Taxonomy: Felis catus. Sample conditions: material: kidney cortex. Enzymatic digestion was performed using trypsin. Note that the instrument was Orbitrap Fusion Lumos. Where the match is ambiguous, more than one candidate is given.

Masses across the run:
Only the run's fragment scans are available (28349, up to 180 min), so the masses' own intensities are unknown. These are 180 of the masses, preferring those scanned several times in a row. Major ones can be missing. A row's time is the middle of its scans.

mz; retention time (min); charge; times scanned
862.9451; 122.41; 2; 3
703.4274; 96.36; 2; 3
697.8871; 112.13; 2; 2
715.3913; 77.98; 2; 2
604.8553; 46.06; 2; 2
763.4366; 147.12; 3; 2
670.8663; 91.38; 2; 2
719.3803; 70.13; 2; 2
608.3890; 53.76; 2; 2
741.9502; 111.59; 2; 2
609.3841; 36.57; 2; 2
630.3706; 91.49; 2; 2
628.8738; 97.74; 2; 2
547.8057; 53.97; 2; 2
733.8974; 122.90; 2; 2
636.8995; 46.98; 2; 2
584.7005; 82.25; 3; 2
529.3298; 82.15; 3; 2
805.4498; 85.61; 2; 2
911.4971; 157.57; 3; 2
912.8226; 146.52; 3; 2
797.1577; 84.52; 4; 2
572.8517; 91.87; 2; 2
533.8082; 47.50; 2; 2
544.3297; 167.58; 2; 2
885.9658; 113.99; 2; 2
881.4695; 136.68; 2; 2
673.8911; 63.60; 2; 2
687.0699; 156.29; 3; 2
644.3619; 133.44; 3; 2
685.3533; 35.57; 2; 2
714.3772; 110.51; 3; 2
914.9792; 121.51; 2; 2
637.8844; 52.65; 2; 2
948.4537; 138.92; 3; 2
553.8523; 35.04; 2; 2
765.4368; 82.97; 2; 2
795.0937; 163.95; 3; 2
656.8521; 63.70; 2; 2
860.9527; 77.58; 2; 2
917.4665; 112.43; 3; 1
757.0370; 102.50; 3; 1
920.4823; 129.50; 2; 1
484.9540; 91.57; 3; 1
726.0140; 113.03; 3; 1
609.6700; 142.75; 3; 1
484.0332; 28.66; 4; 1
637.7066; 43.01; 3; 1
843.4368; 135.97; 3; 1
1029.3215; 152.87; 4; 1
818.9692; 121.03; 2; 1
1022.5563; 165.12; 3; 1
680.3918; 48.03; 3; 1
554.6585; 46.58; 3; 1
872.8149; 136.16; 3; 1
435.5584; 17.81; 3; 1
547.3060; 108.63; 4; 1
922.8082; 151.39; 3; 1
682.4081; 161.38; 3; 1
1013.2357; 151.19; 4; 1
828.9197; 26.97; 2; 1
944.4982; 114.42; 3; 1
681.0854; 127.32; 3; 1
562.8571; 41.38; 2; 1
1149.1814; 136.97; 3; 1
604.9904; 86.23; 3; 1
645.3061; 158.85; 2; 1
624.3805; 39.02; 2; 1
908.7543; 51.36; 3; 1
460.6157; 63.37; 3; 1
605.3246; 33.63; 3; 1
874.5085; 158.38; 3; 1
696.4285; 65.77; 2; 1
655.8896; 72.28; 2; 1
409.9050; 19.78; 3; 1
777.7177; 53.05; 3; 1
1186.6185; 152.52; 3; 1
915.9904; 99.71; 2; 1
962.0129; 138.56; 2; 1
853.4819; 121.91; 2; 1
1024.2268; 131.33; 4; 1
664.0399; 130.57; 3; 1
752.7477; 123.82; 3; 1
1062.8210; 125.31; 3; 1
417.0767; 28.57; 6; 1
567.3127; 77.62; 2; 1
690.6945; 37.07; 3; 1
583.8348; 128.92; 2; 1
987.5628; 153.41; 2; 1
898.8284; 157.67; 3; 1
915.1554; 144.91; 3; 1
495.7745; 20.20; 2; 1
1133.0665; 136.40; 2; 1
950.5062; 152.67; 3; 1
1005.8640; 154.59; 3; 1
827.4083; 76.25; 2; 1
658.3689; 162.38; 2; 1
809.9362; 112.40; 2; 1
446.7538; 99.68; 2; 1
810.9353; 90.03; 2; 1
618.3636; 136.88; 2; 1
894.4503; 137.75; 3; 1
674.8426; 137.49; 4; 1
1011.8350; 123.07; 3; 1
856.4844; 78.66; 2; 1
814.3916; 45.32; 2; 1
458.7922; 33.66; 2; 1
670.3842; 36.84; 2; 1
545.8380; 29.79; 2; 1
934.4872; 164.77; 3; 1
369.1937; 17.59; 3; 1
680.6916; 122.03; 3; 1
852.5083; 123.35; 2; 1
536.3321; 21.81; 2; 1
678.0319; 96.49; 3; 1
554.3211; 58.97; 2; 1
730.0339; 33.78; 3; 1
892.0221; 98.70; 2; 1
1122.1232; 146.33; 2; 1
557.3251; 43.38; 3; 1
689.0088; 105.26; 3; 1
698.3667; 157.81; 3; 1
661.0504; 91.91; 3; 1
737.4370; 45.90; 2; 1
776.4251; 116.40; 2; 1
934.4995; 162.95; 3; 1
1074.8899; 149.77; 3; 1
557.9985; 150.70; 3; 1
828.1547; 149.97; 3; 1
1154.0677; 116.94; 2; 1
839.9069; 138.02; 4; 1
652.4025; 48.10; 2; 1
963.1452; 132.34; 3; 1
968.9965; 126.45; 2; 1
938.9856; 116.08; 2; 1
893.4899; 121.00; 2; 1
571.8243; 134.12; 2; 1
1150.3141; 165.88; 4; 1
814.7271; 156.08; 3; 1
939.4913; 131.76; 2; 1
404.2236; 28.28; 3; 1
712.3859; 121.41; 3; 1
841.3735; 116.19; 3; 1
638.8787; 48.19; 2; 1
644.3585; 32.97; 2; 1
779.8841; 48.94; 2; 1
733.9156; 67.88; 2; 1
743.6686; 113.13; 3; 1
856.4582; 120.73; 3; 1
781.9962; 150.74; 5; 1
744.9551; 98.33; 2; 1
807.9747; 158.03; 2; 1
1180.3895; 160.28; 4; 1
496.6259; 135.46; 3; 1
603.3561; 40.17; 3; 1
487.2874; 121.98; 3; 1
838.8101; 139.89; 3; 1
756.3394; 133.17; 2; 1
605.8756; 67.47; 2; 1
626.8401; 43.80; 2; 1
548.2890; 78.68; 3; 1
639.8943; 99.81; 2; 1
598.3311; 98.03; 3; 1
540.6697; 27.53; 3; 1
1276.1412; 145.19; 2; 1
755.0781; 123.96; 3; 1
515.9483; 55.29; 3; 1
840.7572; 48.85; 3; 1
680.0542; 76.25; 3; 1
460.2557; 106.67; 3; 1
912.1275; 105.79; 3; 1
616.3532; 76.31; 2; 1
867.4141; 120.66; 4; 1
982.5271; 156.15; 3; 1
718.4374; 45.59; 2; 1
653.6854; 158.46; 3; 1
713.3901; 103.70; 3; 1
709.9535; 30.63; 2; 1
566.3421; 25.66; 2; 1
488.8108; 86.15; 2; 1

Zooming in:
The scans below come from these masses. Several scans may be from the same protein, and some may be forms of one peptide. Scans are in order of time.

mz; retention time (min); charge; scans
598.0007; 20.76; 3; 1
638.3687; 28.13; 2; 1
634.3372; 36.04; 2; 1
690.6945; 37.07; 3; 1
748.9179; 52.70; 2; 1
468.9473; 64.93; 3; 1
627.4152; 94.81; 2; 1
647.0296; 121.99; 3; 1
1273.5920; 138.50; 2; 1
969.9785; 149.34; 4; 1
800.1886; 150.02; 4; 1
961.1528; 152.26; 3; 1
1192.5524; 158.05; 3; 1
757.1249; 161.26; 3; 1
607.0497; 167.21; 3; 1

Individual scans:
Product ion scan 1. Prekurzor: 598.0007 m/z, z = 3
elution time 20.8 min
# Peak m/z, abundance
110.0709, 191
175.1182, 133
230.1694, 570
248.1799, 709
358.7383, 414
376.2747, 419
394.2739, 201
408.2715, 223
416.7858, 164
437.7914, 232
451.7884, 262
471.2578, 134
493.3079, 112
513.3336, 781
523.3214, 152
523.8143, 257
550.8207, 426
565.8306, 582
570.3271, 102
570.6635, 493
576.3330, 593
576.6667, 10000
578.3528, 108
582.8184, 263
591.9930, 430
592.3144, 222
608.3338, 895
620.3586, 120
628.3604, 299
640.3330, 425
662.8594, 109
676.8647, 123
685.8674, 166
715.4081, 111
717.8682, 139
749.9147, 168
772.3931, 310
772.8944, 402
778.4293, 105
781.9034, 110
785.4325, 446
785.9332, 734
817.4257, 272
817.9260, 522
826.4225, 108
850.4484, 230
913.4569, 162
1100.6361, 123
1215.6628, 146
Marked peaks:
y1	376.2747
y2	513.3336
y3	628.3604
b2(2+)	358.7383
b3(2+)	408.2715
b4(2+)	451.7884
b6(2+)	582.8184
b7(2+)	640.3330
y5-64	826.4225
y6-64	913.4569
b6-64	1100.6361
b7-64	1215.6628
precursor-64(3+)	576.6667
precursor-18(3+)	591.9930
imm H	110.0709
whole tag	230.1694
Best match: [TMT6plex]-K[TMT6plex]EVSM[Oxidation]DDHK[TMT6plex]
Reliability: very strong, 99%
Protein: Sodium/potassium-transporting ATPase subunit alpha (ATP1A1, A0ABI8A2Q4)

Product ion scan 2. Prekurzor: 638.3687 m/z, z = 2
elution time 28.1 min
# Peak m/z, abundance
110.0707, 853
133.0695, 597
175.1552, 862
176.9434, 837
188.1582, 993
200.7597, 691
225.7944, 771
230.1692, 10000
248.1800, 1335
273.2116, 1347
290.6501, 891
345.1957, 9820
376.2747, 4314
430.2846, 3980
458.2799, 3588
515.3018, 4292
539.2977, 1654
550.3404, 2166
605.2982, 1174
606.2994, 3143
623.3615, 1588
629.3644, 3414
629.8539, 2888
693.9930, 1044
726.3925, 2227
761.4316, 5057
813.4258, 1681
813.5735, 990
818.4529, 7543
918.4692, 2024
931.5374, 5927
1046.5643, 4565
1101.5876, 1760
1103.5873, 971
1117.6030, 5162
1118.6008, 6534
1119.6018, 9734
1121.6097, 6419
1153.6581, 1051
Marked peaks:
y1	376.2747
y3	550.3404
y5	761.4316
y6	818.4529
y7	931.5374
b1	345.1957
b2	458.2799
b3	515.3018
b5	726.3925
b6	813.4258
a2	430.2846
precursor-18(2+)	629.3644
precursor-17(2+)	629.8539
whole tag	230.1692
Best match: [TMT6plex]-DLGPNSSK[TMT6plex]
Reliability: very strong, 99%
Protein: Calpain-1 catalytic subunit (IARS1, A0ABI7ZY33)

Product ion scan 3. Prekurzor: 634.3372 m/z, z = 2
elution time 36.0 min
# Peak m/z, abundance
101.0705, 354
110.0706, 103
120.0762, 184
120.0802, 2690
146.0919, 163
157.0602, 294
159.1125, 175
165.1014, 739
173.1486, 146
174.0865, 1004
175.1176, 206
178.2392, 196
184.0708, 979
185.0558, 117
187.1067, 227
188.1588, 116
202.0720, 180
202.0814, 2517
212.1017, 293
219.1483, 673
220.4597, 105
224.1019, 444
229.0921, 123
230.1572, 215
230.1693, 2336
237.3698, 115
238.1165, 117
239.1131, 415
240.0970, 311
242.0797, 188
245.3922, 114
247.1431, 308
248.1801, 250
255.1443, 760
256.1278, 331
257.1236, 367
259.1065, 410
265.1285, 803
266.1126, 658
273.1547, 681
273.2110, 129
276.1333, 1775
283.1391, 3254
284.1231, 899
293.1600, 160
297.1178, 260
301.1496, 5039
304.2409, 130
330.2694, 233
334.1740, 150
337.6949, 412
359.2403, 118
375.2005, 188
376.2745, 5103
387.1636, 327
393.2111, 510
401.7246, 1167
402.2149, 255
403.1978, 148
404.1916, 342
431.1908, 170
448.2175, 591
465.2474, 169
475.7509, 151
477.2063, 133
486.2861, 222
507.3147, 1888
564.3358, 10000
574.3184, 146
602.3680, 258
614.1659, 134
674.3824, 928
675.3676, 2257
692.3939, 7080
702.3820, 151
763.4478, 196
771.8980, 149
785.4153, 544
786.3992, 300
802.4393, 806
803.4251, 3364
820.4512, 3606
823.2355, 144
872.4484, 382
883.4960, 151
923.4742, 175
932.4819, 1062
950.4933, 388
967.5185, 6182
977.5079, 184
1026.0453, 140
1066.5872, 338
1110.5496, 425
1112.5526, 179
Marked peaks:
y1	376.2745
y2	507.3147
y3	564.3358
y4	692.3939
y5	820.4512
y6	967.5185
y7	1066.5872
b2	202.0814
b3	301.1496
b4	448.2175
y4-18	674.3824
y4-17	675.3676
y5-17	803.4251
y5-17(2+)	402.2149
y6-17	950.4933
y6-17(2+)	475.7509
b2-18	184.0708
b2-17	185.0558
b3-18	283.1391
b3-17	284.1231
b4-17	431.1908
a2	174.0865
a3	273.1547
SV-28 internal	159.1125
SV internal	187.1067
VF-28 internal	219.1483
VF internal	247.1431
QQ internal	257.1236
FQ internal	276.1333
SVF internal	334.1740
VFQ internal	375.2005
FQQ internal	404.1916
imm Q	101.0705
imm F	120.0802
whole tag	230.1693
Best match: NSVFQQGMK[TMT6plex]
Reliability: very strong, 99%
Protein: Sodium/potassium-transporting ATPase subunit alpha (ATP1A1, A0ABI8A2Q4)

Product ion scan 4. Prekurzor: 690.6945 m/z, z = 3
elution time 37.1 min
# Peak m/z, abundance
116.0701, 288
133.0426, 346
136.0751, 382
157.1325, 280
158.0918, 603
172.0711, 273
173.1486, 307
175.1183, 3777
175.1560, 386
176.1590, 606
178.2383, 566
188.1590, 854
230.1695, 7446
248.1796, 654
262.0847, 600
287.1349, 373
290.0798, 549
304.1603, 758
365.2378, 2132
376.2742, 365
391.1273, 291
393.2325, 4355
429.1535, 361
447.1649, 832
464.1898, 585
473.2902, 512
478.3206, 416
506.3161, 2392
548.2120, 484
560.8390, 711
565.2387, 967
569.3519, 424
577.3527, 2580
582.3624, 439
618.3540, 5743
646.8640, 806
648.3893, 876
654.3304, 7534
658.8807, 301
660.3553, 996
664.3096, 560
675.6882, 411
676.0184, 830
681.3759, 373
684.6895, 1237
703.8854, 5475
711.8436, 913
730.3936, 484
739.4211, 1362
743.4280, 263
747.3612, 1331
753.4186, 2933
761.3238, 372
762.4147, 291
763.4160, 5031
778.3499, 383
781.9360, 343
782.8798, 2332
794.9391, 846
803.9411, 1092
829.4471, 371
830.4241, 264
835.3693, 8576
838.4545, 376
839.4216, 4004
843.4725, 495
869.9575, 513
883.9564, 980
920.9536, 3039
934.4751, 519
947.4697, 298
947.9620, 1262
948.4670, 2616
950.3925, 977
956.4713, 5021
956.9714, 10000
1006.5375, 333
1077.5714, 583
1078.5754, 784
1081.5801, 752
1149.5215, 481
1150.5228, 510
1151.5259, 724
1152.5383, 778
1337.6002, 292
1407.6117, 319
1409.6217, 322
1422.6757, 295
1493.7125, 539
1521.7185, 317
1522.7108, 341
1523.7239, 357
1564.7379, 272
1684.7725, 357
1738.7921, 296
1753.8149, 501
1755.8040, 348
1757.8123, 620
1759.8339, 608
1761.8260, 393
Marked peaks:
y1	175.1183
y2	304.1603
y3	464.1898
y4	565.2387
y5	664.3096
y6	778.3499
y7	835.3693
y8	950.3925
y9(2+)	654.3304
y10	1422.6757
y10(2+)	711.8436
y11	1493.7125
y11(2+)	747.3612
y12(2+)	782.8798
y13(2+)	839.4216
b1	393.2325
b2	506.3161
b3	577.3527
b4	648.3893
b5	763.4160
b6(2+)	560.8390
b7(2+)	618.3540
b8(2+)	646.8640
b9(2+)	703.8854
b10(2+)	753.4186
b11(2+)	803.9411
b12(2+)	883.9564
y1-17	158.0918
y2-17	287.1349
y3-17	447.1649
y4-17	548.2120
y6-17	761.3238
y13-18(2+)	830.4241
b11-18(2+)	794.9391
a1	365.2378
a2	478.3206
precursor-18(3+)	684.6895
GN internal	172.0711
TC[Carbamidomethyl] internal	262.0847
C[Carbamidomethyl]E internal	290.0798
TC[Carbamidomethyl]E internal	391.1273
DK[TMT6plex] internal	473.2902
imm C(cam)	133.0426
imm Y	136.0751
whole tag	230.1695
Best match: [TMT6plex]-YLAADK[TMT6plex]DGNVTC[Carbamidomethyl]ER
Reliability: very strong, 99%
Protein: Fascin (FSCN1, A0ABI7WIB9)

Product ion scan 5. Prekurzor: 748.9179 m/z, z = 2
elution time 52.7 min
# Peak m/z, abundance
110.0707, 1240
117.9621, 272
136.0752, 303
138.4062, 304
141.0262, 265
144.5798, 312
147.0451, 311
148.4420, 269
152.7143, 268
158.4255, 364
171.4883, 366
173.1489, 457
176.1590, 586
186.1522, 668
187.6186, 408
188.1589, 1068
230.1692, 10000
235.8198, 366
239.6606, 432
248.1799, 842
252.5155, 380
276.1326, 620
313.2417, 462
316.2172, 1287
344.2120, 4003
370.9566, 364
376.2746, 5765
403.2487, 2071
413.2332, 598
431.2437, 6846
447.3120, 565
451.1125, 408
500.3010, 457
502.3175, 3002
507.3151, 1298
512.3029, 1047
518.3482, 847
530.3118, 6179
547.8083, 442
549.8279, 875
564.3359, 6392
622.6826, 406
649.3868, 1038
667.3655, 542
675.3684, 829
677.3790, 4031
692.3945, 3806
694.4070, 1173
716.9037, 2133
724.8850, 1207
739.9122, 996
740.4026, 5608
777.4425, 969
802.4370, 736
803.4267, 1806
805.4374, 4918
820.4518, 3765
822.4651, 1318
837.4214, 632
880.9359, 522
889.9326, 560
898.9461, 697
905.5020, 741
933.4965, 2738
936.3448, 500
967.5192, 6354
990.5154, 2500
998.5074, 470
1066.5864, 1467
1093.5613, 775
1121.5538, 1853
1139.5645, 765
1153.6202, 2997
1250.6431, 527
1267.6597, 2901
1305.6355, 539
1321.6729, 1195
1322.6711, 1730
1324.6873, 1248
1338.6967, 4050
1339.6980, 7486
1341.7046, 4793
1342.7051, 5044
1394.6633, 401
Against scan 3, this peptide measures about 229.16 Da heavier. Shared peaks include scan 3's y1, y2, y3, y4, y5, y6 and y7. Moved by the same mass: scan 3's b2 to 431.2437, b3 to 530.3118, b4 to 677.3790.
Marked peaks:
y1	376.2746
y2	507.3151
y3	564.3359
y4	692.3945
y5	820.4518
y6	967.5192
y7	1066.5864
y8	1153.6202
b1	344.2120
b2	431.2437
b3	530.3118
b4	677.3790
b5	805.4374
b6	933.4965
b7	990.5154
b8	1121.5538
y4-17	675.3684
y5-17	803.4267
b2-18	413.2332
b3-18	512.3029
a1	316.2172
a2	403.2487
a3	502.3175
a4	649.3868
a5	777.4425
a6	905.5020
a8	1093.5613
precursor-18(2+)	739.9122
precursor-17(2+)	740.4026
FQ internal	276.1326
whole tag	230.1692
Best match: [TMT6plex]-NSVFQQGMK[TMT6plex]
Reliability: very strong, 99%
Protein: Sodium/potassium-transporting ATPase subunit alpha (ATP1A1, A0ABI8A2Q4)

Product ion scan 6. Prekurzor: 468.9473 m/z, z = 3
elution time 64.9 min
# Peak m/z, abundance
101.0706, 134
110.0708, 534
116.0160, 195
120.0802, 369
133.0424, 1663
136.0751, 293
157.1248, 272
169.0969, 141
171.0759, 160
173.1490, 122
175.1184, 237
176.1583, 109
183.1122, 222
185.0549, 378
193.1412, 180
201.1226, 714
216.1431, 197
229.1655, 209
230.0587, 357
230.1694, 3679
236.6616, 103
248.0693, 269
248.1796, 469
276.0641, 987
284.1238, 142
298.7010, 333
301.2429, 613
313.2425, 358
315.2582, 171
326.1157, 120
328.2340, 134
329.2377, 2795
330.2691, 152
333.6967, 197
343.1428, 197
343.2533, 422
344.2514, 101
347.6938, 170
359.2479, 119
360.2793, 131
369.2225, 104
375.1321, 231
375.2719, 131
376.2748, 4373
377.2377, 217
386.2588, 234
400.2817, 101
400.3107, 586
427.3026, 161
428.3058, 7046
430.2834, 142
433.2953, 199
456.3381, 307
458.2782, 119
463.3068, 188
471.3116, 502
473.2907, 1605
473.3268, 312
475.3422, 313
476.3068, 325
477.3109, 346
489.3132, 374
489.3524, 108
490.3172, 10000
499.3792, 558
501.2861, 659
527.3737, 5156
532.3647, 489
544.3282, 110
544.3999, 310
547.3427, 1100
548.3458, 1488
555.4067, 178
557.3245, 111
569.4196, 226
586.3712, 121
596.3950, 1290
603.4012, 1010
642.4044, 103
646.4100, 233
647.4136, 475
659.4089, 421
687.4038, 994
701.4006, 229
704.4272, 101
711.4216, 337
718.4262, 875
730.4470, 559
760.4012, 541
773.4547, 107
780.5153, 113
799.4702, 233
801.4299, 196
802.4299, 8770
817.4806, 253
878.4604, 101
Marked peaks:
y1	376.2748
y2	490.3172
y3	603.4012
y4	718.4262
y5	878.4604
b1	329.2377
b2	428.3058
b3	527.3737
b4	687.4038
b5	802.4299
y1-17	359.2479
y2-17	473.2907
y3-17	586.3712
y4-17	701.4006
a1	301.2429
a2	400.3107
a3	499.3792
a4	659.4089
C[Carbamidomethyl]D-28 internal	248.0693
C[Carbamidomethyl]D internal	276.0641
VC[Carbamidomethyl]D internal	375.1321
imm C(cam)	133.0424
whole tag	230.1694
Best match: [TMT6plex]-VVVC[Carbamidomethyl]DINK[TMT6plex]
Reliability: very strong, 99%
Protein: 2-methoxy-6-polyprenyl-1,4-benzoquinol methylase, mitochondrial (COQ5, A0ABI8A2C8)

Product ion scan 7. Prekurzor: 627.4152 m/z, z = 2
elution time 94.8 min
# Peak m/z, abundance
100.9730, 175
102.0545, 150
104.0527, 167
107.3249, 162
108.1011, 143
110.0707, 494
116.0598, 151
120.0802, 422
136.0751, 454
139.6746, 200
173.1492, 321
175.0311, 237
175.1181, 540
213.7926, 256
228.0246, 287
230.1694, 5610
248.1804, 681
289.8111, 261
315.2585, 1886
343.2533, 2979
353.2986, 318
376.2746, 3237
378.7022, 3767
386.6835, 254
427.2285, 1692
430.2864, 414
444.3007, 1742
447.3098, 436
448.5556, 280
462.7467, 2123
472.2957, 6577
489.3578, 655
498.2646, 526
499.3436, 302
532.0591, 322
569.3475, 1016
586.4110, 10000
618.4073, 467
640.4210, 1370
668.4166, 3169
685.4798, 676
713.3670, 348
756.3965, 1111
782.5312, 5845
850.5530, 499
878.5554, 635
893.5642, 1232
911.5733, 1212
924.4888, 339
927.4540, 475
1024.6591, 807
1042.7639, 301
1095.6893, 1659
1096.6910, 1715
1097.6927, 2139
Marked peaks:
y1	376.2746
y2	489.3578
y3	586.4110
y4	685.4798
y5	782.5312
y6	911.5733
b1	343.2533
b2	472.2957
b3	569.3475
b4	668.4166
b6	878.5554
y6-18	893.5642
a1	315.2585
a2	444.3007
a4	640.4210
a6	850.5530
precursor-18(2+)	618.4073
imm E	102.0545
whole tag	230.1694
Best match: [TMT6plex]-LEPVPLK[TMT6plex]
Reliability: very strong, 99%
Protein: FLII actin remodeling protein (FLII, A0ABI8AFV7)

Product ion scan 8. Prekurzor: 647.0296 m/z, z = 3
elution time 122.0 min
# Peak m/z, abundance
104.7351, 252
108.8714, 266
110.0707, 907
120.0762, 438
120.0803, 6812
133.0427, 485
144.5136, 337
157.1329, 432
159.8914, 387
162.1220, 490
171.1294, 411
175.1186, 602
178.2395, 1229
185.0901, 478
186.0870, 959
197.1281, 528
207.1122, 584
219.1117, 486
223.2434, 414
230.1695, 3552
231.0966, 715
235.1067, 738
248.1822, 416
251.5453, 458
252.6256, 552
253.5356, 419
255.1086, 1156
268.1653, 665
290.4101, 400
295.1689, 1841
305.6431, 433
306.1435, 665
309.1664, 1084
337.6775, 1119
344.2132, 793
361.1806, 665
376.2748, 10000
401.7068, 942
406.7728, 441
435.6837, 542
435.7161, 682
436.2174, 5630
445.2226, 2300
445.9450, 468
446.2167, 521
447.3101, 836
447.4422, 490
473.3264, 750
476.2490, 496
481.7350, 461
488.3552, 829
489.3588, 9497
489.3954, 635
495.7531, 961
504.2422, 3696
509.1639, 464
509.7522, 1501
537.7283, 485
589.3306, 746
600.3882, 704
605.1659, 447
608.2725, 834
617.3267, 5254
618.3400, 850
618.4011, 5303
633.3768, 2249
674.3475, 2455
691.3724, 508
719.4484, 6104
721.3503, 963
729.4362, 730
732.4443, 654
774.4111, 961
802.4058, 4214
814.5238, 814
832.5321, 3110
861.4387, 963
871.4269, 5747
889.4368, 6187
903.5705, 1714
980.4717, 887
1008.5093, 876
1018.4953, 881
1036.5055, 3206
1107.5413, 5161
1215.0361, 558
Marked peaks:
y1	376.2748
y2	489.3588
y3	618.4011
y4	719.4484
y5	832.5321
y6	903.5705
b1	344.2132
b2	504.2422
b3	617.3267
b4	674.3475
b5	802.4058
b6	889.4368
b7	1036.5055
b8	1107.5413
y3-18	600.3882
y5-18	814.5238
b6-18	871.4269
b7-18	1018.4953
a2	476.2490
a3	589.3306
a5	774.4111
a6	861.4387
a7	1008.5093
GQ internal	186.0870
SF-28 internal	207.1122
FA internal	219.1117
TE internal	231.0966
SF internal	235.1067
SFA internal	306.1435
imm F	120.0803
imm C(cam)	133.0427
whole tag	230.1695
Best match: [TMT6plex]-NC[Carbamidomethyl]IGQSFALTEIK[TMT6plex]
Reliability: very strong, 99%
Protein: Cytochrome P450 family 4 subfamily F member 3 (CYP4F3, A0ABI8AG90)
Probably mixed in: [TMT6plex]-C[Carbamidomethyl]M[Oxidation]ALSTAILVGEAK[TMT6plex] (3+), giving y2 447.3101, b3 608.2725, y4 633.3768, y5 732.4443, b7 980.4717

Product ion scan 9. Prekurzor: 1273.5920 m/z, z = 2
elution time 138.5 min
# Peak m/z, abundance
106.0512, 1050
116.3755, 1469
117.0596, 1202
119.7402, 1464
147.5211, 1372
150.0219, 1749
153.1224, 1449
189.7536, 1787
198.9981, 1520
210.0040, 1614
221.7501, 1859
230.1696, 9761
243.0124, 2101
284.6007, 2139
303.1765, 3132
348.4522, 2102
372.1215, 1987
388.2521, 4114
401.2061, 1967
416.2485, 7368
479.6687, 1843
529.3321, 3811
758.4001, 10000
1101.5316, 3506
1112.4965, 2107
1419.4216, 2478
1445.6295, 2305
Marked peaks:
y2	303.1765
y11	1445.6295
b1	416.2485
b2	529.3321
b4	758.4001
b7	1101.5316
a1	388.2521
whole tag	230.1696
Best match: [TMT6plex]-WINDVEDSYGQQWTYEQR
Reliability: strong, 90%
Protein: Sodium/potassium-transporting ATPase subunit alpha (ATP1A1, A0ABI8A2Q4)

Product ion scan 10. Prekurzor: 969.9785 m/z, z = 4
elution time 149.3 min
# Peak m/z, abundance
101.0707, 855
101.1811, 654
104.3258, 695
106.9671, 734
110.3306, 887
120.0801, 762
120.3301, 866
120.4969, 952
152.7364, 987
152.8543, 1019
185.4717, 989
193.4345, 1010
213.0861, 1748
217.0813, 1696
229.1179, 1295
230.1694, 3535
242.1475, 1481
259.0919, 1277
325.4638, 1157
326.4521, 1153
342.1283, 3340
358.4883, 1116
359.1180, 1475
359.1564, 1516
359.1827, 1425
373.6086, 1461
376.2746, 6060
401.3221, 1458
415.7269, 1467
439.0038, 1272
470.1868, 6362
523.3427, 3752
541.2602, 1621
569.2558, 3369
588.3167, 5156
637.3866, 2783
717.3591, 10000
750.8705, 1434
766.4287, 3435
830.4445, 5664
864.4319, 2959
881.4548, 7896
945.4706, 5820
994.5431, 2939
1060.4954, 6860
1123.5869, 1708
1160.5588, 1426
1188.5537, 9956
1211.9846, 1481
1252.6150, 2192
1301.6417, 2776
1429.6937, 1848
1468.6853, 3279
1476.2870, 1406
Marked peaks:
y1	376.2746
y2	523.3427
y3	637.3866
y4	766.4287
y5	881.4548
y6	994.5431
y7	1123.5869
y8	1252.6150
y10	1468.6853
b4	588.3167
b5	717.3591
b6	830.4445
b7	945.4706
b8	1060.4954
b9	1188.5537
b10	1301.6417
b11	1429.6937
y5-17	864.4319
a9	1160.5588
PD internal	213.0861
SE internal	217.0813
LD internal	229.1179
QI internal	242.1475
EE internal	259.0919
PDE internal	342.1283
DDQ internal	359.1180
PDEQ internal	470.1868
PDEQV internal	569.2558
imm Q	101.0707
imm F	120.0801
whole tag	230.1694
Best match: [TMT6plex]-AGTEELDDQIQANLPDEQVLSEEEIDENFK[TMT6plex]
Reliability: very strong, 99%
Protein: Calpain-1 catalytic subunit (IARS1, A0ABI7ZY33)

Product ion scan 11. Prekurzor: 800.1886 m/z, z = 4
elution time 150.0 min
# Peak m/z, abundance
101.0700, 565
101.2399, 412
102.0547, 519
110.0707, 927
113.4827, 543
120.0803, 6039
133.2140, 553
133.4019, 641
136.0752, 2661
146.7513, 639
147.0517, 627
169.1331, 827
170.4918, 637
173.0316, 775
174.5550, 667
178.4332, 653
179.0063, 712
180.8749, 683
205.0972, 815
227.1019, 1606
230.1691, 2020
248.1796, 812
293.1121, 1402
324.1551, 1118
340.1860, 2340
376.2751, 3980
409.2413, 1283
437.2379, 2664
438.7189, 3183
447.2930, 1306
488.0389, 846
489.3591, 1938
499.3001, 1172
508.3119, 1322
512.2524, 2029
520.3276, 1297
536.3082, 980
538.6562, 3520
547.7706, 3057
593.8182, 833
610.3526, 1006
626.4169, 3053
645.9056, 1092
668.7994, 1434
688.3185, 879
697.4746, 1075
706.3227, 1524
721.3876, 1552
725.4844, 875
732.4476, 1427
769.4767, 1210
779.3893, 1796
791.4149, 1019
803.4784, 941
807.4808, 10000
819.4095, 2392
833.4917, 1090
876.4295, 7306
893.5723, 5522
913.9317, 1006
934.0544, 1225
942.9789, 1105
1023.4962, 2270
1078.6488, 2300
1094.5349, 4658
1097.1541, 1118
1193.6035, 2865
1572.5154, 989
Marked peaks:
y1	376.2751
y2	489.3591
y3	626.4169
y4	725.4844
y6	893.5723
y6(2+)	447.2930
y8	1078.6488
y10(2+)	645.9056
y13(2+)	807.4808
y13(3+)	538.6562
b4	706.3227
b5	819.4095
b6	876.4295
b7	1023.4962
b8	1094.5349
b9	1193.6035
b4-18	688.3185
a5	791.4149
GF internal	205.0972
PE internal	227.1019
YE internal	293.1121
PPE internal	324.1551
PEL internal	340.1860
PPEL internal	437.2379
PPELV internal	536.3082
imm Q	101.0700
imm E	102.0547
imm H	110.0707
imm F	120.0803
imm Y	136.0752
whole tag	230.1691
Best match: [TMT6plex]-DMETIGFAVYEVPPELVGQPAVHLK[TMT6plex]
Reliability: very strong, 99%
Protein: Calpain-1 catalytic subunit (IARS1, A0ABI7ZY33)

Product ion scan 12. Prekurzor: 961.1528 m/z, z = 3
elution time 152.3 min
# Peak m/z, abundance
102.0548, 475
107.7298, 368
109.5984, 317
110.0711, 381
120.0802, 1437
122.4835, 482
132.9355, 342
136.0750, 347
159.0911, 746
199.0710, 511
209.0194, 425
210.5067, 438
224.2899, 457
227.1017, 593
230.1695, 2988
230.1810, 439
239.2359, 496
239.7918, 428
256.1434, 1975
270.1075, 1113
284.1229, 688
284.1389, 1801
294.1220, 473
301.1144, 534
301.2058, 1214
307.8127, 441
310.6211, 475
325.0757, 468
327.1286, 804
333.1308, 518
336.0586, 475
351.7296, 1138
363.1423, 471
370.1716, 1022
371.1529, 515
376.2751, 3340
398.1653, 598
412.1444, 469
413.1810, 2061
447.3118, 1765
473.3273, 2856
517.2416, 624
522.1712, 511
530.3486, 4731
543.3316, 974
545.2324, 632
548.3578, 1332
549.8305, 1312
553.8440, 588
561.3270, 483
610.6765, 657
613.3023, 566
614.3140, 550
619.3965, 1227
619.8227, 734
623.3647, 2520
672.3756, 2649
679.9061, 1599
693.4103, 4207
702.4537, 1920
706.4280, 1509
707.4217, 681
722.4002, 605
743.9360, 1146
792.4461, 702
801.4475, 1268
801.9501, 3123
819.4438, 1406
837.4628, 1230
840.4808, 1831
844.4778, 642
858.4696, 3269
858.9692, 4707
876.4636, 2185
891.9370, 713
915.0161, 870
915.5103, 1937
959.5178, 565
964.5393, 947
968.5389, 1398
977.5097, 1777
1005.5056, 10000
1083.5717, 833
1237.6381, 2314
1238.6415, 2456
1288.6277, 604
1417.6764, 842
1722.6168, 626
Marked peaks:
y1	376.2751
y2	473.3273
y3	530.3486
y4	693.4103
y5	840.4808
y7	968.5389
y8	1083.5717
y10	1237.6381
b1	301.2058
b3	543.3316
b4	672.3756
b5	819.4438
b6	876.4636
b7	1005.5056
b9	1288.6277
b10	1417.6764
a7	977.5097
EP internal	227.1017
PW-28 internal	256.1434
PGD internal	270.1075
GEP internal	284.1229
PW internal	284.1389
GDGA internal	301.1144
PGDG internal	327.1286
PGDGA internal	398.1653
EPW internal	413.1810
PGDGAF internal	545.2324
imm E	102.0548
imm F	120.0802
imm Y	136.0750
imm W	159.0911
whole tag	230.1695
y10 M+1	1238.6415
Best match: [TMT6plex]-ALEEFGEPWELNPGDGAFYGPK[TMT6plex]
Reliability: very strong, 99%
Protein: threonine--tRNA ligase (TARS2, A0ABI7ZS21)

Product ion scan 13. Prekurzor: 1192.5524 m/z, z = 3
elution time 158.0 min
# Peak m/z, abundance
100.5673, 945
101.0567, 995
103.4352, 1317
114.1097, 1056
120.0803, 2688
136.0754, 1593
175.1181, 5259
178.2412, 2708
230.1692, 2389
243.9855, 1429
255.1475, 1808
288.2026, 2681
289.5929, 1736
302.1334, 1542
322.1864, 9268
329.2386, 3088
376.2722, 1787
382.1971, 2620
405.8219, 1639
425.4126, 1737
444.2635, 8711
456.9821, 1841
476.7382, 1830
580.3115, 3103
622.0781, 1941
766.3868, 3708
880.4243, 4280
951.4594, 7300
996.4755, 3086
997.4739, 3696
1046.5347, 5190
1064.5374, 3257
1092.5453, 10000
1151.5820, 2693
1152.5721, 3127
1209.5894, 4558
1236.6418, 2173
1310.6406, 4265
Marked peaks:
y1	175.1181
y2	288.2026
y4	580.3115
y5	766.3868
y7	996.4755
y9	1152.5721
y10	1209.5894
y11	1310.6406
b1	329.2386
b2	444.2635
b6	880.4243
b7	951.4594
b8	1064.5374
b9	1151.5820
b8-18	1046.5347
imm F	120.0803
imm Y	136.0754
whole tag	230.1692
y7 M+1	997.4739
Best match: [TMT6plex]-VN[Deamidated]GSYEALSGGSTSEGFEDFTGGVTEWYELR as its M+1 isotope
Reliability: strong, 90%
Protein: Calpain-1 catalytic subunit (IARS1, A0ABI7ZY33)

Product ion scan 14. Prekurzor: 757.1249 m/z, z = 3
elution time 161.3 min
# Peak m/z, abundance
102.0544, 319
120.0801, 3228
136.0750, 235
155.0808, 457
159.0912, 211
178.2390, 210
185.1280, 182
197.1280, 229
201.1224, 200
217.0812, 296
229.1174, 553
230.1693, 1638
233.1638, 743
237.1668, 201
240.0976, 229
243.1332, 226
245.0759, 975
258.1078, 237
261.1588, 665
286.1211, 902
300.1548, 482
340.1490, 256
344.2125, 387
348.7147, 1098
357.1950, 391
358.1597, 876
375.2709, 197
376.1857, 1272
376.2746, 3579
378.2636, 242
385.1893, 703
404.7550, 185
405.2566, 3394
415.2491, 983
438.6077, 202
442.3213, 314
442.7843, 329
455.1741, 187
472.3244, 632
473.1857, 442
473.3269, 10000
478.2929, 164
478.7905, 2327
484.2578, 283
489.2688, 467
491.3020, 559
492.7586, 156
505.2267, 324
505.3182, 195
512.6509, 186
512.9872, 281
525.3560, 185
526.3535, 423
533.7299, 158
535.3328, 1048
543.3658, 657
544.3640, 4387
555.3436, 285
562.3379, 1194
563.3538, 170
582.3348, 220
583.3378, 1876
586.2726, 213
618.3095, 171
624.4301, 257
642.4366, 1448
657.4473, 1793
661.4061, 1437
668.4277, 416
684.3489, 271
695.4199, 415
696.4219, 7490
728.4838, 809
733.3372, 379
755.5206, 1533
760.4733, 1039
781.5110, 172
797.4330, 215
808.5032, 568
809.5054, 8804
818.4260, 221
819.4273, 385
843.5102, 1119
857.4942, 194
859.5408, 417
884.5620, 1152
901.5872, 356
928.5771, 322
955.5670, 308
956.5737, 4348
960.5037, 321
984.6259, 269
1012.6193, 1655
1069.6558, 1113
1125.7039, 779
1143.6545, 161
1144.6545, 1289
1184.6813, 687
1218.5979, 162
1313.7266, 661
Marked peaks:
y1	376.2746
y2	491.3020
y3	562.3379
y4	661.4061
y5	760.4733
y6	859.5408
y9	1144.6545
b2	442.3213
b3	543.3658
b4	642.4366
b5	755.5206
b6	884.5620
b7	1012.6193
b8	1125.7039
b3-18	525.3560
b4-18	624.4301
a7	984.6259
imm E	102.0544
whole tag	230.1693
Best match: [TMT6plex]-VLTVLEQIPGMVVVADK[TMT6plex]
Reliability: very strong, 99%
Protein: Phospholipase B-like (PLBD2, A0ABI7XS14)
Probably mixed in: [TMT6plex]-NAPAIIFIDELDAIAPK[TMT6plex] (3+), giving b2 415.2491, y2 473.3269, y3 544.3640, b4 583.3378, y4 657.4473, b5 696.4219, y5 728.4838, b6 809.5054, y6 843.5102, b7 956.5737, b8 1069.6558, b9 1184.6813, b10 1313.7266

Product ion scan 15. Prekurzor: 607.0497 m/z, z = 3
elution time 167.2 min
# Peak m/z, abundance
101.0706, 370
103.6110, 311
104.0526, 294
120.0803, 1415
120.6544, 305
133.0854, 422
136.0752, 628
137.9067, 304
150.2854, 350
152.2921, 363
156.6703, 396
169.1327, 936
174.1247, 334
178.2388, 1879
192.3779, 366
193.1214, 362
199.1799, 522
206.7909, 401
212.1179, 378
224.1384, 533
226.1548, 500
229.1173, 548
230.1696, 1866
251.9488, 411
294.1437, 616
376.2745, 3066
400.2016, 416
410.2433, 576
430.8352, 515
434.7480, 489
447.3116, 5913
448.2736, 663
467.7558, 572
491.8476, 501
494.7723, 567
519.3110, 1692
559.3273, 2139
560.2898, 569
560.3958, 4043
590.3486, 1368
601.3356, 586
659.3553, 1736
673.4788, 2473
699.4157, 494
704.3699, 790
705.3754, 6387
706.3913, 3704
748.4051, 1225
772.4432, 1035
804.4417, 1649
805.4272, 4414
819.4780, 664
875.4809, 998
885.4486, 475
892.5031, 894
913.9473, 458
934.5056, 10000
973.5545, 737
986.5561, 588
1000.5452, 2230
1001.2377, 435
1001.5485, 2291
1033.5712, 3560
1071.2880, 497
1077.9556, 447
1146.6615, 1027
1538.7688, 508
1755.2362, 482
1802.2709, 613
Marked peaks:
y1	376.2745
y2	447.3116
y3	560.3958
y4	673.4788
b3	559.3273
b4	706.3913
b5	819.4780
b6	934.5056
b7	1033.5712
b8	1146.6615
LD internal	229.1173
imm F	120.0803
whole tag	230.1696
Best match: [TMT6plex]-TLDFIDVLLLAK[TMT6plex]
Reliability: very strong, 99%
Protein: a variant or close relative of Cytochrome P450 family 4 subfamily F member 3 (CYP4F3, A0ABI8AG90)

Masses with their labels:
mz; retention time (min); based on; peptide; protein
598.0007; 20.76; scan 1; [TMT6plex]-K[TMT6plex]EVSM[Oxidation]DDHK[TMT6plex]; ATP1A1
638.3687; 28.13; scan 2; [TMT6plex]-DLGPNSSK[TMT6plex]; IARS1
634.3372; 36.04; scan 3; NSVFQQGMK[TMT6plex]; ATP1A1
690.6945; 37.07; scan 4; [TMT6plex]-YLAADK[TMT6plex]DGNVTC[Carbamidomethyl]ER; FSCN1
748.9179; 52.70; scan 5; [TMT6plex]-NSVFQQGMK[TMT6plex]; ATP1A1
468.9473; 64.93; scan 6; [TMT6plex]-VVVC[Carbamidomethyl]DINK[TMT6plex]; COQ5
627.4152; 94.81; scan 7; [TMT6plex]-LEPVPLK[TMT6plex]; FLII
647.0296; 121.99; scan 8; [TMT6plex]-NC[Carbamidomethyl]IGQSFALTEIK[TMT6plex]; CYP4F3
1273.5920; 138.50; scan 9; [TMT6plex]-WINDVEDSYGQQWTYEQR; ATP1A1
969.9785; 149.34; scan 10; [TMT6plex]-AGTEELDDQIQANLPDEQVLSEEEIDENFK[TMT6plex]; IARS1
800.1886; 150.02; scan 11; [TMT6plex]-DMETIGFAVYEVPPELVGQPAVHLK[TMT6plex]; IARS1
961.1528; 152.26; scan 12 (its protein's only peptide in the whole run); [TMT6plex]-ALEEFGEPWELNPGDGAFYGPK[TMT6plex]; TARS2 (rests on one peptide)
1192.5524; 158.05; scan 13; [TMT6plex]-VN[Deamidated]GSYEALSGGSTSEGFEDFTGGVTEWYELR as its M+1 isotope; IARS1
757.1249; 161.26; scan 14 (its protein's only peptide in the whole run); [TMT6plex]-VLTVLEQIPGMVVVADK[TMT6plex]; PLBD2 (rests on one peptide)
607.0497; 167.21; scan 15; [TMT6plex]-TLDFIDVLLLAK[TMT6plex]; a variant or close relative of CYP4F3

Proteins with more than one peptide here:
- Scans 1, 3, 5 and 9: 3 peptides of Sodium/potassium-transporting ATPase subunit alpha (ATP1A1, A0ABI8A2Q4). These scans cover residues 67-75, 924-941 and 972-980 of its 1075 residues.
- Scans 2, 10, 11 and 13: 4 peptides of Calpain-1 catalytic subunit (IARS1, A0ABI7ZY33). These scans cover residues 158-165, 284-314, 525-549 and 607-636 of its 802 residues.
- Scans 8 and 15: 2 peptides of Cytochrome P450 family 4 subfamily F member 3 (CYP4F3, A0ABI8AG90) or of its close relatives.